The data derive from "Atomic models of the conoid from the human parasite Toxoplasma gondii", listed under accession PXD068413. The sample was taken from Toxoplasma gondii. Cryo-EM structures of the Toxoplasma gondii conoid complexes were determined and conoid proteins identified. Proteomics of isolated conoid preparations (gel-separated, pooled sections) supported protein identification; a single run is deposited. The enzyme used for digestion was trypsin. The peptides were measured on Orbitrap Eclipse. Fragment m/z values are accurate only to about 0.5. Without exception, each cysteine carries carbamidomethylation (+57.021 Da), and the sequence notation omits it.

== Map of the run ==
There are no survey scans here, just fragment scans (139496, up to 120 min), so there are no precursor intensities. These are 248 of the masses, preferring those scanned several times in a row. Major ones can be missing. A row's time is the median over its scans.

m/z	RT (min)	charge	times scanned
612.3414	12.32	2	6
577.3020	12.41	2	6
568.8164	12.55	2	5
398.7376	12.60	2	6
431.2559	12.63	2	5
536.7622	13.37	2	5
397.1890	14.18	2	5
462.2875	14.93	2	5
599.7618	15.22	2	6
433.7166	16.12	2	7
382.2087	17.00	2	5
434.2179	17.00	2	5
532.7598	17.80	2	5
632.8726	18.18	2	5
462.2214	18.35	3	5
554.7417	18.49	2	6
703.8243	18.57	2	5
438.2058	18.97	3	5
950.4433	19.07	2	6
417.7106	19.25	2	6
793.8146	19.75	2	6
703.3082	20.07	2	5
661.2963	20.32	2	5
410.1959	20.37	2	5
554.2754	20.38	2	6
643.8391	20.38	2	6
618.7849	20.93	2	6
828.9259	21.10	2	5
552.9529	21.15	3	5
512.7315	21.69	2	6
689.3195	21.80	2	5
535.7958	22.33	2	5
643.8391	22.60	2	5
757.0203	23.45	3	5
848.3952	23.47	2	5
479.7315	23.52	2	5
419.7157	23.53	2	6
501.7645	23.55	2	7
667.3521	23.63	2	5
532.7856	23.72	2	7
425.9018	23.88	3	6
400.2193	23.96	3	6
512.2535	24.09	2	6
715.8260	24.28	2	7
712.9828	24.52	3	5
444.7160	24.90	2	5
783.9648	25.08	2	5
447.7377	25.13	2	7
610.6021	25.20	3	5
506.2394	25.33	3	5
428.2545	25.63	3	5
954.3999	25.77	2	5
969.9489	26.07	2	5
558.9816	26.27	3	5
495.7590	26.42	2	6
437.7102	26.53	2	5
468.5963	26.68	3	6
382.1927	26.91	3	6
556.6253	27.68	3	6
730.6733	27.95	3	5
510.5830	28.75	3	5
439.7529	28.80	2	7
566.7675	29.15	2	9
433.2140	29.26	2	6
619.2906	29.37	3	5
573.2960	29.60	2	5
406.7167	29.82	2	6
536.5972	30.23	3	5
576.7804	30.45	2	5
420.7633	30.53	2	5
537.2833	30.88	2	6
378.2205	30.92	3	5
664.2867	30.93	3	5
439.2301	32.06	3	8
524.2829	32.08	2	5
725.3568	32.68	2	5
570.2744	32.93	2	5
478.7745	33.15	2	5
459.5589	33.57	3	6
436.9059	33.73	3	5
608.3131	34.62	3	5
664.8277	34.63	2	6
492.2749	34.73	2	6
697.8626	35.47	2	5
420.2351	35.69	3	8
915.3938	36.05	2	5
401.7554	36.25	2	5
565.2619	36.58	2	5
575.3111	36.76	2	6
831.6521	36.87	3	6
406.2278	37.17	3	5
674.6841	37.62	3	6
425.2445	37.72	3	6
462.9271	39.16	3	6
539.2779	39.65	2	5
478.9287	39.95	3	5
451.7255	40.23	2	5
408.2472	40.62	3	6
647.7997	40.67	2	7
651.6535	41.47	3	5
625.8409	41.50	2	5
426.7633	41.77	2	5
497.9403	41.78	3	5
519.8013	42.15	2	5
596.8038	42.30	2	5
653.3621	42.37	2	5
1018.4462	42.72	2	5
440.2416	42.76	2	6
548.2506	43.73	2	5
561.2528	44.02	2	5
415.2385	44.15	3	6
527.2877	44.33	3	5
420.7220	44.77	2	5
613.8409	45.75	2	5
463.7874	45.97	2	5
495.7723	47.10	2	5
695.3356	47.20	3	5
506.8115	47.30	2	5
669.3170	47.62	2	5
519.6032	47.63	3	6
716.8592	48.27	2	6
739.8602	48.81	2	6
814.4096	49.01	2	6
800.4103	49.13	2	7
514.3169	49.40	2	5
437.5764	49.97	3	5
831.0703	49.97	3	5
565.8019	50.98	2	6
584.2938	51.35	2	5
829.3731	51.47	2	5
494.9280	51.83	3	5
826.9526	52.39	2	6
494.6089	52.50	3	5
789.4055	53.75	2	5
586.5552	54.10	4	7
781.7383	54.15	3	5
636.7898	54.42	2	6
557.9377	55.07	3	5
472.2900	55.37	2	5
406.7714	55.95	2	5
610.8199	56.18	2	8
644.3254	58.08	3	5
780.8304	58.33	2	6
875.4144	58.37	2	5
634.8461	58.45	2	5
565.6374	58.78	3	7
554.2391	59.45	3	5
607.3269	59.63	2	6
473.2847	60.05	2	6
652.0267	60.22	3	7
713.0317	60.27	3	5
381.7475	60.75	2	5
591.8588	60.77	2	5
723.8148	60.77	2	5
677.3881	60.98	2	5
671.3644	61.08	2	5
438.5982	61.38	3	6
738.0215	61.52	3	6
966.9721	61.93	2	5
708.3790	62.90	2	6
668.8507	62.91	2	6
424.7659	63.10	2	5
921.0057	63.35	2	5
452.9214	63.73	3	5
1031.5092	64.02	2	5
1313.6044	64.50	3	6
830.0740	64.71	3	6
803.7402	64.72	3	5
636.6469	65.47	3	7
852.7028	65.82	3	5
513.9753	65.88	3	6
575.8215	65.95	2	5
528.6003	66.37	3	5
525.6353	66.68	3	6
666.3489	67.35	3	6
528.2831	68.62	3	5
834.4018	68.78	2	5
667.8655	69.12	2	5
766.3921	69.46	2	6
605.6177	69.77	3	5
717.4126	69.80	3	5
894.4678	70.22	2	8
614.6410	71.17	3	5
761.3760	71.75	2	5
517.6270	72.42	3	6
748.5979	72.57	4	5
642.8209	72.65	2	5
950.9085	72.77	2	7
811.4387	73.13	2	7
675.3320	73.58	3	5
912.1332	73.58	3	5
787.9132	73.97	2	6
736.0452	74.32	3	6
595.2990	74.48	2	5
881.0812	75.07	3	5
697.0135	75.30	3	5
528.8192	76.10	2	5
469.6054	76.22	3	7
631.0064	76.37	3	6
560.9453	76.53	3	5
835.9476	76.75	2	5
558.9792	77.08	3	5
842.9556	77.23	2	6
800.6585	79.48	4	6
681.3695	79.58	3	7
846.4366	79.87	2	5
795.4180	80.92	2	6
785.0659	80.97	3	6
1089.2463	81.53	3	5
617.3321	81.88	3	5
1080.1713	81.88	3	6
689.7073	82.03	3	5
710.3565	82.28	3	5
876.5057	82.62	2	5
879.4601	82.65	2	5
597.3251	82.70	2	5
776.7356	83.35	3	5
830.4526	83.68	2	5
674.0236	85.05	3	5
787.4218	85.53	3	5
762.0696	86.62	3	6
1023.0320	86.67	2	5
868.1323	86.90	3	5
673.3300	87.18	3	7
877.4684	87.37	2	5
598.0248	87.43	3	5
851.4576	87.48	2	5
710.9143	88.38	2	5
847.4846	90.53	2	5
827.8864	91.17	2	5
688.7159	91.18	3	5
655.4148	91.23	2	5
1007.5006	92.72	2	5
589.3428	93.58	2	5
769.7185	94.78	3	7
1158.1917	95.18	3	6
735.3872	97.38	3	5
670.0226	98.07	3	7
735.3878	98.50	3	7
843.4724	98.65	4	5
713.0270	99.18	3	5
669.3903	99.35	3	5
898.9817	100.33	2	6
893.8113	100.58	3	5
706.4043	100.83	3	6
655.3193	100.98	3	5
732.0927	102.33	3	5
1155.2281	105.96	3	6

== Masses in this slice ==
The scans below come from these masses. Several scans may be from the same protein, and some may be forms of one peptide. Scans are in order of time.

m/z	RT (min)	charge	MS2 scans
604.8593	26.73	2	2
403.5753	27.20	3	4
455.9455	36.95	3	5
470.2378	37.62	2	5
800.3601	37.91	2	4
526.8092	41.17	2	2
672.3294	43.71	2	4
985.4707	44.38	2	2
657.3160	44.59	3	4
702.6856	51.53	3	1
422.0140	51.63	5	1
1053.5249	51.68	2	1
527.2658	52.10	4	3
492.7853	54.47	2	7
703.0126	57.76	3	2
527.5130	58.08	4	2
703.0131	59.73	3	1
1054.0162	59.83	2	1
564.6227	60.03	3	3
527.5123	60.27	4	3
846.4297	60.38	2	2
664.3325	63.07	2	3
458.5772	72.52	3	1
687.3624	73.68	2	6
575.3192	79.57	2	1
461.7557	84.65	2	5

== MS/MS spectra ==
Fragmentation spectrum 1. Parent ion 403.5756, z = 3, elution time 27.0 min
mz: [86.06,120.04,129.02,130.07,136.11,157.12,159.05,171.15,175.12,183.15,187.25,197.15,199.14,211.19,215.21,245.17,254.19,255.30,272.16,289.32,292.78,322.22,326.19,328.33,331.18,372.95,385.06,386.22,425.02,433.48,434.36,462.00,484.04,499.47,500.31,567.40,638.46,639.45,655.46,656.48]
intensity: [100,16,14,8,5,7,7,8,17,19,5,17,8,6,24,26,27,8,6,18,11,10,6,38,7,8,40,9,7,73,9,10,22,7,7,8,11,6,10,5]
Peak assignments:
175.12 → y1 +R
331.18 → y2 +R
292.78 → y5++ +GPV
655.46 → y6 +A
328.33 → y6++
385.06 → y7++ +I
433.48 → y8++ +P
289.32 → y8+++
484.04 → y9++ +T
157.12 → y1-H2O
567.40 → y5-NH3
326.19 → b3-H2O
215.21 → a2
86.06 → imm(L/I)
656.48 → y6 13C
Top hit: EITPIAGPVRR
Estimated confidence: confident
Protein: Doublecortin domain-containing protein (TGME49_256030, A0A125YHL5)

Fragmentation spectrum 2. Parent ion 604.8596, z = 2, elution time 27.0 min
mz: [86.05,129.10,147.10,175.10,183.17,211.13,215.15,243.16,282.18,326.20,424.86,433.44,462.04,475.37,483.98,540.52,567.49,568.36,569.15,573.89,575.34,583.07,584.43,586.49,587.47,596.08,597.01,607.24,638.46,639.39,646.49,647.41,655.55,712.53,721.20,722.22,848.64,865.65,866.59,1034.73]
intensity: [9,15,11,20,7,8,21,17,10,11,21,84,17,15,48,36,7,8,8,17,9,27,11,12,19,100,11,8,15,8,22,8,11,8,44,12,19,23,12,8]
The same neutral mass as scan 1, at another charge and at about the same time. Recurring here: scan 1's y1, y6, y8++ and y9++.
Peak assignments:
175.10 → y1 +R
584.43 → y5
655.55 → y6 +A
865.65 → y8 +PI
433.44 → y8++
483.98 → y9++ +T
540.52 → y10++ +I
243.16 → b2 +EI
1034.73 → b10
567.49 → y5-NH3
638.46 → y6-NH3
848.64 → y8-NH3
326.20 → b3-H2O
607.24 → b6-H2O
215.15 → a2
596.08 → precursor-H2O++
86.05 → imm(L/I)
639.39 → y6-NH3 13C
866.59 → y8 13C
Top hit: EITPIAGPVRR
Estimated confidence: confident
Protein: Doublecortin domain-containing protein (TGME49_256030, A0A125YHL5)

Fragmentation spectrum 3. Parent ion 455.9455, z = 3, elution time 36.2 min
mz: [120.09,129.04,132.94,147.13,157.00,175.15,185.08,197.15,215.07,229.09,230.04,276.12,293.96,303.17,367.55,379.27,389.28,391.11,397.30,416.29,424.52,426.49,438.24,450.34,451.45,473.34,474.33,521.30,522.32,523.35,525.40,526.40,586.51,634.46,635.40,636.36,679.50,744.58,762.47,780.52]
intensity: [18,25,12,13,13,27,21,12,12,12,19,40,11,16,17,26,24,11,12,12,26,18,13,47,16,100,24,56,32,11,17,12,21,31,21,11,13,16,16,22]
Peak assignments:
175.15 → y1 +R
303.17 → y2 +Q
416.29 → y3 +I
473.34 → y4 +G
586.51 → y5 +L
293.96 → y5++
744.58 → y7 +GT
521.30 → y10++ +VTP
525.40 → b5
679.50 → b7 +PG
780.52 → b8 +T
391.11 → b8++
762.47 → b8-H2O
450.34 → precursor-H2O+++
474.33 → y4 13C
Top hit: KPVVTPGTLGIQR
Estimated confidence: confident
Protein: Doublecortin domain-containing protein (TGME49_256030, A0A125YHL5)

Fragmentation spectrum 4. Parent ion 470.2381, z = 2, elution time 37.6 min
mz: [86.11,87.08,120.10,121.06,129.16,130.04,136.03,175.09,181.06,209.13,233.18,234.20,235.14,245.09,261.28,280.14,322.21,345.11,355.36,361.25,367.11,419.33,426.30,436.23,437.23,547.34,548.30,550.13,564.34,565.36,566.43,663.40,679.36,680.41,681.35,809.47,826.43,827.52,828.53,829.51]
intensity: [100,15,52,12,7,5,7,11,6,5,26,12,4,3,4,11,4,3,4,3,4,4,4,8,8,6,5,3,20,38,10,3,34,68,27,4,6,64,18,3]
Peak assignments:
175.09 → y1 +R
322.21 → y2 +F
436.23 → y3 +N
564.34 → y4 +Q
679.36 → y5 +D
826.43 → y6 +F
261.28 → b2 +IF
419.33 → y3-NH3
547.34 → y4-NH3
809.47 → y6-NH3
233.18 → a2
120.10 → imm(F)
Top hit: IFDQNFR
Estimated confidence: probable
Protein: Doublecortin domain-containing protein (TGME49_256030, A0A125YHL5)

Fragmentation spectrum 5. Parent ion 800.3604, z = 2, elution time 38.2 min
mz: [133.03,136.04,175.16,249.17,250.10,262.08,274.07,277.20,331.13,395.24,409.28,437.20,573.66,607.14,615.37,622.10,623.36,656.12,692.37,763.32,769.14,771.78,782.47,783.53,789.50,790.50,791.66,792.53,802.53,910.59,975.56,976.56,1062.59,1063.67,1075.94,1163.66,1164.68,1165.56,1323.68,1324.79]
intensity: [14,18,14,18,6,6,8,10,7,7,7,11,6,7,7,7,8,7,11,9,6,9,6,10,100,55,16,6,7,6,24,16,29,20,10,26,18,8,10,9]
Peak assignments:
175.16 → y1 +R
692.37 → y6
789.50 → y7 +P
395.24 → y7++
975.56 → y9 +GE
1062.59 → y10 +S
1163.66 → y11 +T
1323.68 → y12 +C
277.20 → b2 +YL
437.20 → b3 +C
249.17 → a2
409.28 → a3
783.53 → a7
790.50 → y7 13C
976.56 → y9 13C
1063.67 → y10 13C
1164.68 → y11 13C
1324.79 → y12 13C
Top hit: YLCTSGEPPAAYDR
Estimated confidence: confident
Protein: Doublecortin domain-containing protein (TGME49_256030, A0A125YHL5)

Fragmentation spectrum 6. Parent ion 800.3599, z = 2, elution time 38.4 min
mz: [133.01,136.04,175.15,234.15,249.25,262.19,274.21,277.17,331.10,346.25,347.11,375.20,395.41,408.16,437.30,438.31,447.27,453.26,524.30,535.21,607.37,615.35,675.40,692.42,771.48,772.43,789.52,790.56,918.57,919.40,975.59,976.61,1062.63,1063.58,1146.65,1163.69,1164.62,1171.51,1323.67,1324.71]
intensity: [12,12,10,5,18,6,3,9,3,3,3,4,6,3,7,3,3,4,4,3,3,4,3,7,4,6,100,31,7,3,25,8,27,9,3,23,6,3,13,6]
Same precursor as scan 5 and at about the same time. The peaks in common include scan 5's y1, y6, y7, y7++, y9, y10, y11 and y12.
Peak assignments:
175.15 → y1 +R
453.26 → y3 +YD
524.30 → y4 +A
692.42 → y6 +PA
789.52 → y7 +P
395.41 → y7++
918.57 → y8 +E
975.59 → y9 +G
1062.63 → y10 +S
1163.69 → y11 +T
1323.67 → y12 +C
277.17 → b2 +YL
437.30 → b3 +C
675.40 → y6-NH3
771.48 → y7-H2O
772.43 → y7-NH3
1146.65 → y11-NH3
607.37 → b5-H2O
249.25 → a2
438.31 → b3 13C
790.56 → y7 13C
919.40 → y8 13C
976.61 → y9 13C
1063.58 → y10 13C
1164.62 → y11 13C
1324.71 → y12 13C
Top hit: YLCTSGEPPAAYDR
Estimated confidence: confident
Protein: Doublecortin domain-containing protein (TGME49_256030, A0A125YHL5)

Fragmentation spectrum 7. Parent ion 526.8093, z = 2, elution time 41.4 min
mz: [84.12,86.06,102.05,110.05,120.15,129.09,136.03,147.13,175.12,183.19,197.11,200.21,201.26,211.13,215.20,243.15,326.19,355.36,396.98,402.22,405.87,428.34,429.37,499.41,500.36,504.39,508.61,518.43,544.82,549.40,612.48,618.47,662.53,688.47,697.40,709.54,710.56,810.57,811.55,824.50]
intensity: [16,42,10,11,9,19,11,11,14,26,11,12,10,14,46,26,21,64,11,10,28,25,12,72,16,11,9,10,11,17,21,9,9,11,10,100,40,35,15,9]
Compared with scan 2, the neutral mass is about 156.10 Da lighter. Shared peaks include scan 2's b2 and y1. Moved by the same mass, divided by the ion's charge: that scan's y5 to 428.34 (y4 here), y6 to 499.41 (y5 here), y8 to 709.54 (y7 here), y8++ to 355.36 (y7++ here), y9++ to 405.87 (y8++ here).
Peak assignments:
175.12 → y1 +R
428.34 → y4 +GPV
499.41 → y5 +A
612.48 → y6 +I
709.54 → y7 +P
355.36 → y7++
810.57 → y8 +T
405.87 → y8++
243.15 → b2 +EI
326.19 → b3-H2O
102.05 → a1
215.20 → a2
86.06 → imm(L/I)
500.36 → y5 13C
710.56 → y7 13C
811.55 → y8 13C
Top hit: EITPIAGPVR
Estimated confidence: confident
Protein: Doublecortin domain-containing protein (TGME49_256030, A0A125YHL5)

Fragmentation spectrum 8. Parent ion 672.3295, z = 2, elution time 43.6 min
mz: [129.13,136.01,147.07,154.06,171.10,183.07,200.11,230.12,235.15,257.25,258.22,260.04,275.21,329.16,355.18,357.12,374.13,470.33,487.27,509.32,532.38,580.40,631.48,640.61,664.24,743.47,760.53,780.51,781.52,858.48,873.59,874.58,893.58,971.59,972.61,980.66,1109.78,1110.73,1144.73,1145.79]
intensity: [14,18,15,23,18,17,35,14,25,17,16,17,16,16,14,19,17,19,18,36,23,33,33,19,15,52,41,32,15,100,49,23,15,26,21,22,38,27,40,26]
Peak assignments:
147.07 → y1 +K
780.51 → y6
893.58 → y7 +L
980.66 → y8 +S
1109.78 → y9 +E
235.15 → b2 +SM[+15.9949]
129.13 → y1-H2O
230.12 → y2-H2O
664.24 → precursor-NH3++
136.01 → imm(Y)
781.52 → y6 13C
1110.73 → y9 13C
Top hit: SM[+15.9949]ESLYQQITK
Estimated confidence: probable
Protein: Doublecortin domain-containing protein (TGME49_256030, A0A125YHL5)

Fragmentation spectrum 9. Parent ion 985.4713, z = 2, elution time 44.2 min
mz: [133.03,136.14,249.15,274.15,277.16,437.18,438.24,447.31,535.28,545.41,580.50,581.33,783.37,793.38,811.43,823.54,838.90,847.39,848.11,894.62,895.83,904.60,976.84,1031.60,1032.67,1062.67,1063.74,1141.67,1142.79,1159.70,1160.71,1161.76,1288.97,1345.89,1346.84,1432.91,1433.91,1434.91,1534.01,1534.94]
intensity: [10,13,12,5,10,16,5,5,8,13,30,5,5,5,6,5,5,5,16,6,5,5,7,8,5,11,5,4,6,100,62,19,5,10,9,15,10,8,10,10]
Relative to scan 5, this peptide measures about 370.22 Da heavier. Recurring here: that scan's b2 and b3. Shifted by that mass, divided by the ion's charge: scan 5's y1 to 545.41 (y4 here), y6 to 1062.67 (y9 here), y7 to 1159.70 (y10 here), y7++ to 580.50 (y10++ here), y9 to 1345.89 (y12 here).
Peak assignments:
545.41 → y4
823.54 → y6 +YD
894.62 → y7 +A
1062.67 → y9 +PA
1159.70 → y10 +P
580.50 → y10++
1288.97 → y11 +E
1345.89 → y12 +G
1432.91 → y13 +S
1534.01 → y14 +T
847.39 → y15++ +C
277.16 → b2 +YL
437.18 → b3 +C
811.43 → b7
1141.67 → y10-H2O
1142.79 → y10-NH3
793.38 → b7-H2O
249.15 → a2
783.37 → a7
976.84 → precursor-H2O++
438.24 → b3 13C
1063.74 → y9 13C
1160.71 → y10 13C
1346.84 → y12 13C
1433.91 → y13 13C
1534.94 → y14 13C
Top hit: YLCTSGEPPAAYDRLEK
Estimated confidence: confident
Protein: Doublecortin domain-containing protein (TGME49_256030, A0A125YHL5)

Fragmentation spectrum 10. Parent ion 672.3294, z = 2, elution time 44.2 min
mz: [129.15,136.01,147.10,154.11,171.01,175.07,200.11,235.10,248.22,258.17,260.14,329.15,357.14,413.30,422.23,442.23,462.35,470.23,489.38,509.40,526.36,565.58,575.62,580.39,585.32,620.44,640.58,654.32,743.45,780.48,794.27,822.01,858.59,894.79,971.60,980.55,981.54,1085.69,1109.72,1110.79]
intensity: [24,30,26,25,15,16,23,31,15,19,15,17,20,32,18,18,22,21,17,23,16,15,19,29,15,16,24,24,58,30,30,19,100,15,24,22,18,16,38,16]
Same precursor as scan 8. Shared peaks include scan 8's b2, y1, y6, y8 and y9.
Peak assignments:
147.10 → y1 +K
248.22 → y2 +T
489.38 → y4 +QI
780.48 → y6 +YQ
980.55 → y8 +SL
1109.72 → y9 +E
235.10 → b2 +SM[+15.9949]
129.15 → y1-H2O
136.01 → imm(Y)
1110.79 → y9 13C
Top hit: SM[+15.9949]ESLYQQITK
Estimated confidence: confident
Protein: Doublecortin domain-containing protein (TGME49_256030, A0A125YHL5)

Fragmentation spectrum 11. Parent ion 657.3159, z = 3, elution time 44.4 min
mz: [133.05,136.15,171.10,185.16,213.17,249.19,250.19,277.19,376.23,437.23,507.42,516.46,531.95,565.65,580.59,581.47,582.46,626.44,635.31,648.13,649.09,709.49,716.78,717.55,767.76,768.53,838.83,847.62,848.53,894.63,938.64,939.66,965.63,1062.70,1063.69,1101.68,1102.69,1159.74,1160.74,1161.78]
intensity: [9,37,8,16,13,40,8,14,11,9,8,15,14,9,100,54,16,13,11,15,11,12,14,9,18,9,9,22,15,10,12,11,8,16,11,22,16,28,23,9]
Same neutral mass as scan 9, at another charge and at about the same time. Recurring here: scan 9's b2, b3, y7, y9, y10, y10++ and y15++.
Peak assignments:
894.63 → y7
965.63 → y8 +A
1062.70 → y9 +P
531.95 → y9++
1159.74 → y10 +P
580.59 → y10++
716.78 → y13++ +SGE
767.76 → y14++ +T
847.62 → y15++ +C
277.19 → b2 +YL
437.23 → b3 +C
249.19 → a2
565.65 → y15+++ or b11-H2O++
136.15 → imm(Y)
1063.69 → y9 13C
1160.74 → y10 13C
Top hit: YLCTSGEPPAAYDRLEK
Estimated confidence: confident
Protein: Doublecortin domain-containing protein (TGME49_256030, A0A125YHL5)

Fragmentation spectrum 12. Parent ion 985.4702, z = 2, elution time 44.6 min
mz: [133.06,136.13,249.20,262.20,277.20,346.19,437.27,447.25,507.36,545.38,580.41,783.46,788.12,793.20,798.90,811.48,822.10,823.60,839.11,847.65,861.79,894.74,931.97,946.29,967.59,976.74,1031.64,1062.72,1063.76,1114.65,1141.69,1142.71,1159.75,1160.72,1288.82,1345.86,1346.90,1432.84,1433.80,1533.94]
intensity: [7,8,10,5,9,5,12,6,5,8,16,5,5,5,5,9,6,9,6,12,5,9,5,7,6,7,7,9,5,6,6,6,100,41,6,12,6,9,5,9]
The same neutral mass as scan 11, at another charge and at about the same time. Recurring here: scan 11's b2, b3, y7, y9, y10, y10++ and y15++.
Peak assignments:
545.38 → y4
823.60 → y6 +YD
894.74 → y7 +A
1062.72 → y9 +PA
1159.75 → y10 +P
580.41 → y10++
1288.82 → y11 +E
1345.86 → y12 +G
1432.84 → y13 +S
1533.94 → y14 +T
847.65 → y15++ +C
277.20 → b2 +YL
437.27 → b3 +C
811.48 → b7
1141.69 → y10-H2O
1142.71 → y10-NH3
249.20 → a2
783.46 → a7
976.74 → precursor-H2O++
1063.76 → y9 13C
1160.72 → y10 13C
1346.90 → y12 13C
1433.80 → y13 13C
Top hit: YLCTSGEPPAAYDRLEK
Estimated confidence: confident
Protein: Doublecortin domain-containing protein (TGME49_256030, A0A125YHL5)

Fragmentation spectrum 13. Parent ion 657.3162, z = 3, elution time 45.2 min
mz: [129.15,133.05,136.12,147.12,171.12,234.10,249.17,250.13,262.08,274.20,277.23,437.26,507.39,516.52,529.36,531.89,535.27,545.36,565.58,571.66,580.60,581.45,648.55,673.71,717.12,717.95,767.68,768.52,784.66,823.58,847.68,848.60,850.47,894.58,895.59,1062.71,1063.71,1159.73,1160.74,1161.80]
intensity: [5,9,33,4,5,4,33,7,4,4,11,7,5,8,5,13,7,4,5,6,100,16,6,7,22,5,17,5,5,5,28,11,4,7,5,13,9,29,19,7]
Same precursor as scan 11. Shared peaks include scan 11's y7, y9, y9++, y10, y10++, y13++, y14++ and y15++.
Peak assignments:
147.12 → y1 +K
545.36 → y4 +RLE
823.58 → y6 +YD
894.58 → y7 +A
1062.71 → y9 +PA
531.89 → y9++
1159.73 → y10 +P
580.60 → y10++
673.71 → y12++ +GE
717.12 → y13++ +S
767.68 → y14++ +T
847.68 → y15++ +C
277.23 → b2 +YL
437.26 → b3 +C
129.15 → y1-H2O
249.17 → a2
136.12 → imm(Y)
895.59 → y7 13C
1063.71 → y9 13C
1160.74 → y10 13C
Top hit: YLCTSGEPPAAYDRLEK
Estimated confidence: confident
Protein: Doublecortin domain-containing protein (TGME49_256030, A0A125YHL5)

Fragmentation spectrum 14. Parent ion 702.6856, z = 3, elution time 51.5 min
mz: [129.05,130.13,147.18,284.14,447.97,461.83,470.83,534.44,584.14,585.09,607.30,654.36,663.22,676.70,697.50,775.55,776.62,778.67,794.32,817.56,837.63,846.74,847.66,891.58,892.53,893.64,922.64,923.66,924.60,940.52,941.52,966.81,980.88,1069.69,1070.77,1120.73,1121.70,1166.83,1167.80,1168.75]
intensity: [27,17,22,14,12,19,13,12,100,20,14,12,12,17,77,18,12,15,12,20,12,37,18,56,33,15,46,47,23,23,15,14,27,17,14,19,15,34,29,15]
Peak assignments:
147.18 → y1 +K
775.55 → y6
922.64 → y7 +F
1069.69 → y8 +F
1166.83 → y9 +P
584.14 → y9++
663.22 → y11++ +GT
846.74 → y14++ +HDD
940.52 → b9
470.83 → b9++
794.32 → b14++
923.66 → b16++ +PY
980.88 → b17++ +I
837.63 → y14-H2O++
461.83 → y7++ or b9-H2O++
941.52 → b9 13C
1070.77 → y8 13C
1167.80 → y9 13C
Top hit: NGDKHDDGTPFFVRPYIK
Estimated confidence: confident
Protein: Doublecortin domain-containing protein (TGME49_256030, A0A125YHL5)

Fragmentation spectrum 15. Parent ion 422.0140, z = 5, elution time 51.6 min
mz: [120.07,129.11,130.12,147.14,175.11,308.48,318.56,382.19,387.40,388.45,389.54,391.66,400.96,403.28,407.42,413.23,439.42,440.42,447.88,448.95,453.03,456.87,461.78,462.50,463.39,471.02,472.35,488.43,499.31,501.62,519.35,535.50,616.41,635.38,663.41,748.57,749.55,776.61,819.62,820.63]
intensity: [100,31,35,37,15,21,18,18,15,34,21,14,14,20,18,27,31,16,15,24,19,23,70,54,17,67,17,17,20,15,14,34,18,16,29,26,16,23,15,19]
Peak assignments:
147.14 → y1 +K
388.45 → y6++
535.50 → y8++ +FF
391.66 → b7++
471.02 → b9++ +GT
519.35 → b10++ +P
616.41 → b16+++
129.11 → y1-H2O
461.78 → y7++ or b9-H2O++
120.07 → imm(F)
Top hit: NGDKHDDGTPFFVRPYIK
Estimated confidence: probable
Protein: Doublecortin domain-containing protein (TGME49_256030, A0A125YHL5)

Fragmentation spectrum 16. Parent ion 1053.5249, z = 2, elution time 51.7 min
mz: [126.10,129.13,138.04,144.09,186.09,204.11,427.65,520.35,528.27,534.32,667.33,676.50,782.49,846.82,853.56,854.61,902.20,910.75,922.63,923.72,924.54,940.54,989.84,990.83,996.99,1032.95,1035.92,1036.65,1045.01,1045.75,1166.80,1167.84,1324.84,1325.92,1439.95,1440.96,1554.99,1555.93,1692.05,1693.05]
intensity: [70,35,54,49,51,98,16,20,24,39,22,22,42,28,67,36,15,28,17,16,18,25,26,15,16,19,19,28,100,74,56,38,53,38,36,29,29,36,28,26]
Same neutral mass as scan 14, at another charge and at about the same time. The peaks in common include scan 14's b9, y7, y9 and y14++.
Peak assignments:
520.35 → y4
676.50 → y5 +R
922.63 → y7 +FV
1166.80 → y9 +PF
1324.84 → y11 +GT
1439.95 → y12 +D
1554.99 → y13 +D
1692.05 → y14 +H
846.82 → y14++
910.75 → y15++ +K
996.99 → y17++ +GD
667.33 → b6
782.49 → b7 +D
940.54 → b9 +GT
534.32 → b5-H2O
144.09 → a2
1045.01 → precursor-H2O++
1167.84 → y9 13C
1325.92 → y11 13C
1440.96 → y12 13C
1693.05 → y14 13C
Top hit: NGDKHDDGTPFFVRPYIK
Estimated confidence: confident
Protein: Doublecortin domain-containing protein (TGME49_256030, A0A125YHL5)

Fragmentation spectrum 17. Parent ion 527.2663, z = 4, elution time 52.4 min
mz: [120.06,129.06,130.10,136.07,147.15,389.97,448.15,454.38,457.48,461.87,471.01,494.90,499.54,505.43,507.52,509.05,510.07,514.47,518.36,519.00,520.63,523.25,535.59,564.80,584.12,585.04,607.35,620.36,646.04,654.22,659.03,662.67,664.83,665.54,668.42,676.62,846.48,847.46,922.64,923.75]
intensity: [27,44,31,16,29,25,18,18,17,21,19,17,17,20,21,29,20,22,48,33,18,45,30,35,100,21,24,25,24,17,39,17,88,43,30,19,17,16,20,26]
The same neutral mass as scan 16, at another charge. Shared peaks include scan 16's y5, y7 and y14++.
Peak assignments:
147.15 → y1 +K
676.62 → y5
922.64 → y7 +FV
535.59 → y8++ +F
584.12 → y9++ +P
846.48 → y14++
564.80 → y14+++
646.04 → y16+++ +DK
664.83 → y17+++ +G
471.01 → b9++
923.75 → b16++
129.06 → y1-H2O
461.87 → b9-H2O++ or y7++
519.00 → y13+++ or b10++
120.06 → imm(F)
136.07 → imm(Y)
Top hit: NGDKHDDGTPFFVRPYIK
Estimated confidence: confident
Protein: Doublecortin domain-containing protein (TGME49_256030, A0A125YHL5)

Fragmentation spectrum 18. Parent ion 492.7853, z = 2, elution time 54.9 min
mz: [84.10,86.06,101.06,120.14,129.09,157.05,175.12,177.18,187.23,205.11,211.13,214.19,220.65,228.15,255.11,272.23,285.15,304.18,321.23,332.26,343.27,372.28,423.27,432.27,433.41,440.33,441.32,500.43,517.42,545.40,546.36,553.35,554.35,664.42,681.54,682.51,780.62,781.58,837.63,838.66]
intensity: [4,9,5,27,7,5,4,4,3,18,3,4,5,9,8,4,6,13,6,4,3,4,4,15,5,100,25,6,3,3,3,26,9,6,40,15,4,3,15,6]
Peak assignments:
175.12 → y1 +R
272.23 → y2 +P
343.27 → y3 +A
440.33 → y4 +P
220.65 → y4++
553.35 → y5 +I
681.54 → y6 +Q
780.62 → y7 +V
837.63 → y8 +G
205.11 → b2 +FG
304.18 → b3 +V
432.27 → b4 +Q
545.40 → b5 +I
157.05 → y1-H2O
255.11 → y2-NH3
423.27 → y4-NH3
664.42 → y6-NH3
187.23 → b2-H2O
177.18 → a2
517.42 → a5
86.06 → imm(L/I)
433.41 → b4 13C
441.32 → y4 13C
554.35 → y5 13C
682.51 → y6 13C
838.66 → y8 13C
Top hit: FGVQIPAPR
Estimated confidence: confident
Protein: Doublecortin domain-containing protein (TGME49_256030, A0A125YHL5)

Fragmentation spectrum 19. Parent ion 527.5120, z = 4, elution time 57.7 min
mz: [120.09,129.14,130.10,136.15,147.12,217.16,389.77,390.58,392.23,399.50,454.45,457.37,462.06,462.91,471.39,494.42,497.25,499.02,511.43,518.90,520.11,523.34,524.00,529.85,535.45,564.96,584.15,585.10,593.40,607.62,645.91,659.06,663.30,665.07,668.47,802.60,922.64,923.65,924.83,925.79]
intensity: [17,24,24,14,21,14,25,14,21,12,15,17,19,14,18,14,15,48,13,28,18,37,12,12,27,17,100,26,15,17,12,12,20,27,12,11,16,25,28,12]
Compared with scan 17, the neutral mass is about 0.98 Da heavier. The peaks in common include that scan's b9++, y1, y7, y9++, y14+++ and y16+++.
Peak assignments:
147.12 → y1 +K
922.64 → y7
584.15 → y9++ +PF
389.77 → y9+++
663.30 → y11++ +GT
564.96 → y14+++ +HDD
607.62 → y15+++ +K
645.91 → y16+++ +D
668.47 → b6
392.23 → b7++ +D
471.39 → b9++ +GT
593.40 → b11++ +PF
924.83 → b16++
129.14 → y1-H2O
130.10 → y1-NH3
462.06 → y7++ or b9-H2O++
523.34 → precursor-H2O++++
120.09 → imm(F)
136.15 → imm(Y)
Top hit: N[+0.9840]GDKHDDGTPFFVRPYIK
Estimated confidence: probable
Protein: Doublecortin domain-containing protein (TGME49_256030, A0A125YHL5)

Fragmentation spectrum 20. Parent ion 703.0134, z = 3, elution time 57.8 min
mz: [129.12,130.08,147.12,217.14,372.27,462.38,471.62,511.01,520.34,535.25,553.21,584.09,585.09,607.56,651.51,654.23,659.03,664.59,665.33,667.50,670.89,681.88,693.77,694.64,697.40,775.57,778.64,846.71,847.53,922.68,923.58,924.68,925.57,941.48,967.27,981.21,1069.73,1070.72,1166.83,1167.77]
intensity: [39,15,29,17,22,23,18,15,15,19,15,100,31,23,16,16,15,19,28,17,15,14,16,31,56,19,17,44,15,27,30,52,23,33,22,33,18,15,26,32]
Same neutral mass as scan 19, in a different charge state and at about the same time. Recurring here: scan 19's b9++, b16++, y1, y7, y9++ and y15+++.
Peak assignments:
147.12 → y1 +K
775.57 → y6
922.68 → y7 +F
1069.73 → y8 +F
1166.83 → y9 +P
584.09 → y9++
846.71 → y14++
607.56 → y15+++ +K
553.21 → b5
941.48 → b9
471.62 → b9++
924.68 → b16++
981.21 → b17++ +I
129.12 → y1-H2O
511.01 → b10-H2O++
535.25 → b5-H2O or y8++
697.40 → precursor-H2O+++
1070.72 → y8 13C
Top hit: N[+0.9840]GDKHDDGTPFFVRPYIK
Estimated confidence: likely
Protein: Doublecortin domain-containing protein (TGME49_256030, A0A125YHL5), if the peptide is right

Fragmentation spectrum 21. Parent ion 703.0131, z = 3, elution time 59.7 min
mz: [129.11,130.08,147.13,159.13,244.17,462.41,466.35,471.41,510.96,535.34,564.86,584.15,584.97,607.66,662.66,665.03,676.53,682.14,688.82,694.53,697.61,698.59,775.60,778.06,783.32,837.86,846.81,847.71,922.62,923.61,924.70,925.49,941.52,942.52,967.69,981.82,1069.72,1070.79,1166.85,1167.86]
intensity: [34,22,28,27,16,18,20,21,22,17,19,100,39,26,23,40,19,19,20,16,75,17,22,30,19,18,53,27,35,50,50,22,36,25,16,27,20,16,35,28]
The same neutral mass as scan 19, at another charge, but 2 min later. The peaks in common include that scan's b9++, y1, y7, y9++, y14+++ and y15+++.
Peak assignments:
147.13 → y1 +K
676.53 → y5
775.60 → y6 +V
922.62 → y7 +F
1069.72 → y8 +F
1166.85 → y9 +P
584.15 → y9++
778.06 → y13++
846.81 → y14++ +H
564.86 → y14+++
607.66 → y15+++ +K
665.03 → y17+++ +GD
783.32 → b7
941.52 → b9 +GT
471.41 → b9++
129.11 → y1-H2O
510.96 → b10-H2O++
535.34 → b5-H2O or y8++
942.52 → b9 13C
1070.79 → y8 13C
1167.86 → y9 13C
Top hit: N[+0.9840]GDKHDDGTPFFVRPYIK
Estimated confidence: probable
Protein: Doublecortin domain-containing protein (TGME49_256030, A0A125YHL5)

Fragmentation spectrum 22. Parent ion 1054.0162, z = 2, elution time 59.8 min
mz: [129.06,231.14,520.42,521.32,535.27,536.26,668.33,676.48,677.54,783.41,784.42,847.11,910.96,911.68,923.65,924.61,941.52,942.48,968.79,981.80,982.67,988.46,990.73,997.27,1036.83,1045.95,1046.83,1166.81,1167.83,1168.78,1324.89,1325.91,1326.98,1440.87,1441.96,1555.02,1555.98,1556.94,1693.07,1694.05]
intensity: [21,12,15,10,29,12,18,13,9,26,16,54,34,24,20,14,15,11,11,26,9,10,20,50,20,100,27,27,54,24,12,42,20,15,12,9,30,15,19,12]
Peak assignments: -
Top hit: no reliable match

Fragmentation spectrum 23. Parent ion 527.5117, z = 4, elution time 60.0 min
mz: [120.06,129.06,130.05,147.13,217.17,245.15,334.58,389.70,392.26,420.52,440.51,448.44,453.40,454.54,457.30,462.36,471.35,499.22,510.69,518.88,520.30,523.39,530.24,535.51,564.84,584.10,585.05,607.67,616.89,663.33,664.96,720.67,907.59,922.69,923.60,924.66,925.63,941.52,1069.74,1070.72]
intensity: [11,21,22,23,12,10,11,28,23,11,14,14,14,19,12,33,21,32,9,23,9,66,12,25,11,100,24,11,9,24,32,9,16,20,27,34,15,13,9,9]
The same neutral mass as scan 21, in a different charge state and at about the same time. The peaks in common include scan 21's b9++, y1, y7, y8, y9++, y14+++, y15+++ and y17+++.
Peak assignments:
147.13 → y1 +K
922.69 → y7
1069.74 → y8 +F
584.10 → y9++ +P
663.33 → y11++ +GT
720.67 → y12++ +D
564.84 → y14+++ +HD
607.67 → y15+++ +K
664.96 → y17+++ +GD
392.26 → b7++
941.52 → b9 +GT
471.35 → b9++
530.24 → b14+++
924.66 → b16++ +PY
616.89 → b16+++
535.51 → y8++ or b5-H2O
523.39 → precursor-H2O++++
120.06 → imm(F)
Top hit: N[+0.9840]GDKHDDGTPFFVRPYIK
Estimated confidence: probable
Protein: Doublecortin domain-containing protein (TGME49_256030, A0A125YHL5)

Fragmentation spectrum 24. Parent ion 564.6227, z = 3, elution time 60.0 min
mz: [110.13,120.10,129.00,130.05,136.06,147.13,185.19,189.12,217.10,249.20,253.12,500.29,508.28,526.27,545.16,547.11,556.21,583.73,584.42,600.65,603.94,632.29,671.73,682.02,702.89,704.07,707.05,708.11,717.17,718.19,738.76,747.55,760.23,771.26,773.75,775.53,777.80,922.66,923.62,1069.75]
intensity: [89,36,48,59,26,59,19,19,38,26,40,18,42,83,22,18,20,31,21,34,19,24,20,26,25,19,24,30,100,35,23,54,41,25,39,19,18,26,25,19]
Compared with scan 14, this peptide measures about 414.19 Da lighter. Shared peaks include that scan's y1, y6, y7, y8 and y9++. Moved by the same mass, divided by the ion's charge: scan 14's b9 to 526.27 (b5 here), b17++ to 773.75 (b13++ here).
Peak assignments:
147.13 → y1 +K
775.53 → y6
922.66 → y7 +F
1069.75 → y8 +F
583.73 → y9++ +P
777.80 → y13++
253.12 → b2 +HD
526.27 → b5 +DGT
717.17 → b12++
773.75 → b13++ +I
129.00 → y1-H2O
708.11 → b12-H2O++
508.28 → b5-H2O or b9++
110.13 → imm(H)
120.10 → imm(F)
136.06 → imm(Y)
Top hit: HDDGTPFFVRPYIK
Estimated confidence: confident
Protein: Doublecortin domain-containing protein (TGME49_256030, A0A125YHL5)

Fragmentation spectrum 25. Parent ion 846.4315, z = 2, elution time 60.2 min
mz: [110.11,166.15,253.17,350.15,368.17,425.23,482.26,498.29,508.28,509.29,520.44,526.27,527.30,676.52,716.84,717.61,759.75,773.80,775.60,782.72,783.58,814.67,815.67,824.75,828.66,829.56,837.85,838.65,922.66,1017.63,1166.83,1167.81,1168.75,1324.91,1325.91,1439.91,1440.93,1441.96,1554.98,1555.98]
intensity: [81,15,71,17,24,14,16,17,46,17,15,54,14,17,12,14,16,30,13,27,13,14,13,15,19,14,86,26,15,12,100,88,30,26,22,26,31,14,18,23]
Same neutral mass as scan 24, at another charge and at about the same time. The peaks in common include that scan's b2, b5, y6 and y7.
Peak assignments:
520.44 → y4
676.52 → y5 +R
775.60 → y6 +V
922.66 → y7 +F
1166.83 → y9 +PF
1324.91 → y11 +GT
1439.91 → y12 +D
1554.98 → y13 +D
253.17 → b2 +HD
368.17 → b3 +D
425.23 → b4 +G
526.27 → b5 +T
350.15 → b3-H2O
508.28 → b5-H2O
498.29 → a5
837.85 → precursor-H2O++
509.29 → b5-H2O 13C
527.30 → b5 13C
1167.81 → y9 13C
1325.91 → y11 13C
Top hit: HDDGTPFFVRPYIK
Estimated confidence: confident
Protein: Doublecortin domain-containing protein (TGME49_256030, A0A125YHL5)

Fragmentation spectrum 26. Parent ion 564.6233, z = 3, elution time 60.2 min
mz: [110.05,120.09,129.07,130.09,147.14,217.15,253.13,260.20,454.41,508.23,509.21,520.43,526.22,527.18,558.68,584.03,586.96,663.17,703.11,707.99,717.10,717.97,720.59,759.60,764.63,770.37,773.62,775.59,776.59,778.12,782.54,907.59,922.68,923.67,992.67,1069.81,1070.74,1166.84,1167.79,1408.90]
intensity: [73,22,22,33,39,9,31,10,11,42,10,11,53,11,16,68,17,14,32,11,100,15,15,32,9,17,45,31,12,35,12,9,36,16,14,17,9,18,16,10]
The same neutral mass as scan 25, at another charge and at about the same time. Recurring here: that scan's b2, b5, y4, y6, y7 and y9.
Peak assignments:
147.14 → y1 +K
260.20 → y2 +I
520.43 → y4 +PY
775.59 → y6 +VR
922.68 → y7 +F
1069.81 → y8 +F
1166.84 → y9 +P
584.03 → y9++
663.17 → y11++ +GT
720.59 → y12++ +D
778.12 → y13++ +D
253.13 → b2 +HD
526.22 → b5 +DGT
770.37 → b7 +PF
586.96 → b10++ +FVR
717.10 → b12++ +PY
773.62 → b13++ +I
508.23 → b5-H2O
707.99 → b12-H2O++
764.63 → b13-H2O++
558.68 → precursor-H2O+++
110.05 → imm(H)
120.09 → imm(F)
509.21 → b5-H2O 13C
527.18 → b5 13C
776.59 → y6 13C
923.67 → y7 13C
1070.74 → y8 13C
1167.79 → y9 13C
Top hit: HDDGTPFFVRPYIK
Estimated confidence: confident
Protein: Doublecortin domain-containing protein (TGME49_256030, A0A125YHL5)

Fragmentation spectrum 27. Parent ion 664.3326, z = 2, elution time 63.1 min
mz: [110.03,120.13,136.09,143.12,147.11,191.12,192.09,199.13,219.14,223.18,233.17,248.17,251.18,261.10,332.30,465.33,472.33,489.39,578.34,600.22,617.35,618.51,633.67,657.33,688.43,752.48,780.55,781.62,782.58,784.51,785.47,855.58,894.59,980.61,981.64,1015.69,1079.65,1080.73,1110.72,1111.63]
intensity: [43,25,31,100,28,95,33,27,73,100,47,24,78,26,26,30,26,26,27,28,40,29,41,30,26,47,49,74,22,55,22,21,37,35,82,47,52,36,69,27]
Relative to scan 10, this peptide measures about 15.99 Da lighter. Shared peaks include that scan's y1, y2, y4, y6 and y8. Shifted by that mass: that scan's b2 to 219.14.
Peak assignments:
147.11 → y1 +K
248.17 → y2 +T
489.39 → y4 +QI
617.35 → y5 +Q
780.55 → y6 +Y
980.61 → y8 +SL
219.14 → b2 +SM
472.33 → y4-NH3
191.12 → a2
136.09 → imm(Y)
Top hit: SMESLYQQITK
Estimated confidence: confident
Protein: Doublecortin domain-containing protein (TGME49_256030, A0A125YHL5)

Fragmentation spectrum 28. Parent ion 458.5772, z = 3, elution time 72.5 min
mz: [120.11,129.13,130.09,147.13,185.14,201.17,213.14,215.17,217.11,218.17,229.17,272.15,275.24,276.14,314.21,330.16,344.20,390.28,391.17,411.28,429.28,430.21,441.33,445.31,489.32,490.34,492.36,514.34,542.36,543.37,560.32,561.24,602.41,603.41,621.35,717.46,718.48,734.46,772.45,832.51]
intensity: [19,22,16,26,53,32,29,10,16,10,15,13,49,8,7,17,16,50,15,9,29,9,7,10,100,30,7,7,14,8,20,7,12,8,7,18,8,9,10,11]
Peak assignments:
147.13 → y1 +K
218.17 → y2 +A
275.24 → y3 +G
390.28 → y4 +D
489.32 → y5 +V
602.41 → y6 +I
717.46 → y7 +D
832.51 → y8 +D
213.14 → b2 +VI
314.21 → b3 +T
429.28 → b4 +D
542.36 → b5 +L
772.45 → b7 +DD
129.13 → y1-H2O
201.17 → y2-NH3
411.28 → b4-H2O
185.14 → a2
514.34 → a5
391.17 → y4 13C
430.21 → b4 13C
490.34 → y5 13C
718.48 → y7 13C
Top hit: VITDLDDIVDGAK
Estimated confidence: confident
Protein: Doublecortin domain-containing protein (TGME49_256030, A0A125YHL5)

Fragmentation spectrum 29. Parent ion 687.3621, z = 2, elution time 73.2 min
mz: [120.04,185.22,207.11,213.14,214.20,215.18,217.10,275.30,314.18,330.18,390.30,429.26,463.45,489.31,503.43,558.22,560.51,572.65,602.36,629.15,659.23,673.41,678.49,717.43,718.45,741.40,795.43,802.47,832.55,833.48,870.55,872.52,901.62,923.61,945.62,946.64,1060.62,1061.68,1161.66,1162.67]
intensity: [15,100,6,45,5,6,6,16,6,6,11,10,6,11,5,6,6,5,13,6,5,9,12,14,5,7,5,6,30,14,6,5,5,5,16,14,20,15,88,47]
The same neutral mass as scan 28, in a different charge state. Recurring here: that scan's b3, b4, y3, y4, y5, y6, y7 and y8.
Peak assignments:
275.30 → y3 +GAK
390.30 → y4 +D
489.31 → y5 +V
602.36 → y6 +I
717.43 → y7 +D
832.55 → y8 +D
945.62 → y9 +L
1060.62 → y10 +D
1161.66 → y11 +T
213.14 → b2 +VI
314.18 → b3 +T
429.26 → b4 +D
185.22 → a2
678.49 → precursor-H2O++
718.45 → y7 13C
833.48 → y8 13C
1061.68 → y10 13C
1162.67 → y11 13C
Top hit: VITDLDDIVDGAK
Estimated confidence: confident
Protein: Doublecortin domain-containing protein (TGME49_256030, A0A125YHL5)

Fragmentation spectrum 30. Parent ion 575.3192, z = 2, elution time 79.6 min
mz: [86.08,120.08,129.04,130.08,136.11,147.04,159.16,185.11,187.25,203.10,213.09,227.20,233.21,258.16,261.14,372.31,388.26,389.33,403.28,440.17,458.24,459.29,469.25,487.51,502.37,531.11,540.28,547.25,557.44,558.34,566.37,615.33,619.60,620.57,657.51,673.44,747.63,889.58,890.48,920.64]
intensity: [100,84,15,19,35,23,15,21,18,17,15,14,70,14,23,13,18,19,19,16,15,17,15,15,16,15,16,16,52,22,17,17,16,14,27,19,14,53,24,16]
Peak assignments:
147.04 → y1 +K
388.26 → y3 +IQ
673.44 → y5 +WV
889.58 → y7 +SE
261.14 → b2 +FL
130.08 → y1-NH3
258.16 → y2-NH3
459.29 → b4-H2O
233.21 → a2
566.37 → precursor-H2O++
86.08 → imm(L/I)
159.16 → imm(W)
890.48 → y7 13C
Top hit: FLSEWVIQK
Estimated confidence: confident
Protein: Doublecortin domain-containing protein (TGME49_256030, A0A125YHL5)

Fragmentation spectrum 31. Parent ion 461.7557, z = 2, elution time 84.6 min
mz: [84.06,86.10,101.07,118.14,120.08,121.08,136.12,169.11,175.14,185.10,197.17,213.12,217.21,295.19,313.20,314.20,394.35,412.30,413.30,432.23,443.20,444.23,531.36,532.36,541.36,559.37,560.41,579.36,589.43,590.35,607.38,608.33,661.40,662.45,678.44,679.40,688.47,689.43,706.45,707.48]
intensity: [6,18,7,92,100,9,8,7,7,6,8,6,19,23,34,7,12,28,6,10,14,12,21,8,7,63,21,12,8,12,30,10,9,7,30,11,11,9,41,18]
Peak assignments:
118.14 → y1 +V
217.21 → y2 +V
197.17 → b2 +VP
412.30 → b4 +SQ
559.37 → b5 +F
706.45 → b6 +F
394.35 → b4-H2O
541.36 → b5-H2O
688.47 → b6-H2O
169.11 → a2
531.36 → a5
120.08 → imm(F)
413.30 → b4 13C
560.41 → b5 13C
707.48 → b6 13C
Top hit: VPSQFFVV
Estimated confidence: confident
Protein: Doublecortin domain-containing protein (TGME49_256030, A0A125YHL5)

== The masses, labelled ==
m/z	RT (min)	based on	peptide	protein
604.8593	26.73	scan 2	EITPIAGPVRR	Doublecortin domain-containing protein (A0A125YHL5)
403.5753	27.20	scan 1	EITPIAGPVRR	Doublecortin domain-containing protein (A0A125YHL5)
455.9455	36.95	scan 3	KPVVTPGTLGIQR	Doublecortin domain-containing protein (A0A125YHL5)
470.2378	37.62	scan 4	IFDQNFR	Doublecortin domain-containing protein (A0A125YHL5)
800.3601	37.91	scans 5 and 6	YLCTSGEPPAAYDR	Doublecortin domain-containing protein (A0A125YHL5)
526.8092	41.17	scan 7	EITPIAGPVR	Doublecortin domain-containing protein (A0A125YHL5)
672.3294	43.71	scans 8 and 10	SM[+15.9949]ESLYQQITK	Doublecortin domain-containing protein (A0A125YHL5)
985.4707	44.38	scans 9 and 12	YLCTSGEPPAAYDRLEK	Doublecortin domain-containing protein (A0A125YHL5)
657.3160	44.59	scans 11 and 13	YLCTSGEPPAAYDRLEK	Doublecortin domain-containing protein (A0A125YHL5)
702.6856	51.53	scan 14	NGDKHDDGTPFFVRPYIK	Doublecortin domain-containing protein (A0A125YHL5)
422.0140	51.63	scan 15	NGDKHDDGTPFFVRPYIK	Doublecortin domain-containing protein (A0A125YHL5)
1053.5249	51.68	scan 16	NGDKHDDGTPFFVRPYIK	Doublecortin domain-containing protein (A0A125YHL5)
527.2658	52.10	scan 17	NGDKHDDGTPFFVRPYIK	Doublecortin domain-containing protein (A0A125YHL5)
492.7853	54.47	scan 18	FGVQIPAPR	Doublecortin domain-containing protein (A0A125YHL5)
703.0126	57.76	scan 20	N[+0.9840]GDKHDDGTPFFVRPYIK (uncertain)	Doublecortin domain-containing protein (A0A125YHL5), if the peptide is right
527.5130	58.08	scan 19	N[+0.9840]GDKHDDGTPFFVRPYIK	Doublecortin domain-containing protein (A0A125YHL5)
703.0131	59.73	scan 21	N[+0.9840]GDKHDDGTPFFVRPYIK	Doublecortin domain-containing protein (A0A125YHL5)
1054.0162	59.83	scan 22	unlabelled	-
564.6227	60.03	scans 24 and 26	HDDGTPFFVRPYIK	Doublecortin domain-containing protein (A0A125YHL5)
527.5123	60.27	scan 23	N[+0.9840]GDKHDDGTPFFVRPYIK	Doublecortin domain-containing protein (A0A125YHL5)
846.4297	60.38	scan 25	HDDGTPFFVRPYIK	Doublecortin domain-containing protein (A0A125YHL5)
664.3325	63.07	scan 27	SMESLYQQITK	Doublecortin domain-containing protein (A0A125YHL5)
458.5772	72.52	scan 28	VITDLDDIVDGAK	Doublecortin domain-containing protein (A0A125YHL5)
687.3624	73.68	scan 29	VITDLDDIVDGAK	Doublecortin domain-containing protein (A0A125YHL5)
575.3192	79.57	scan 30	FLSEWVIQK	Doublecortin domain-containing protein (A0A125YHL5)
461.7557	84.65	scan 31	VPSQFFVV	Doublecortin domain-containing protein (A0A125YHL5)

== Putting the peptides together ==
- Scans 1, 2, 3, 4, 5, 6, 7, 8, 9, 10, 11, 12, 13, 14, 15, 16, 17, 18, 19, 21, 23, 24, 25, 26, 27, 28, 29, 30 and 31: 13 peptides of Doublecortin domain-containing protein (TGME49_256030, A0A125YHL5). These scans cover residues 131-152, 159-244 and 249-256 of its 256 residues. Scan 20 may belong here too.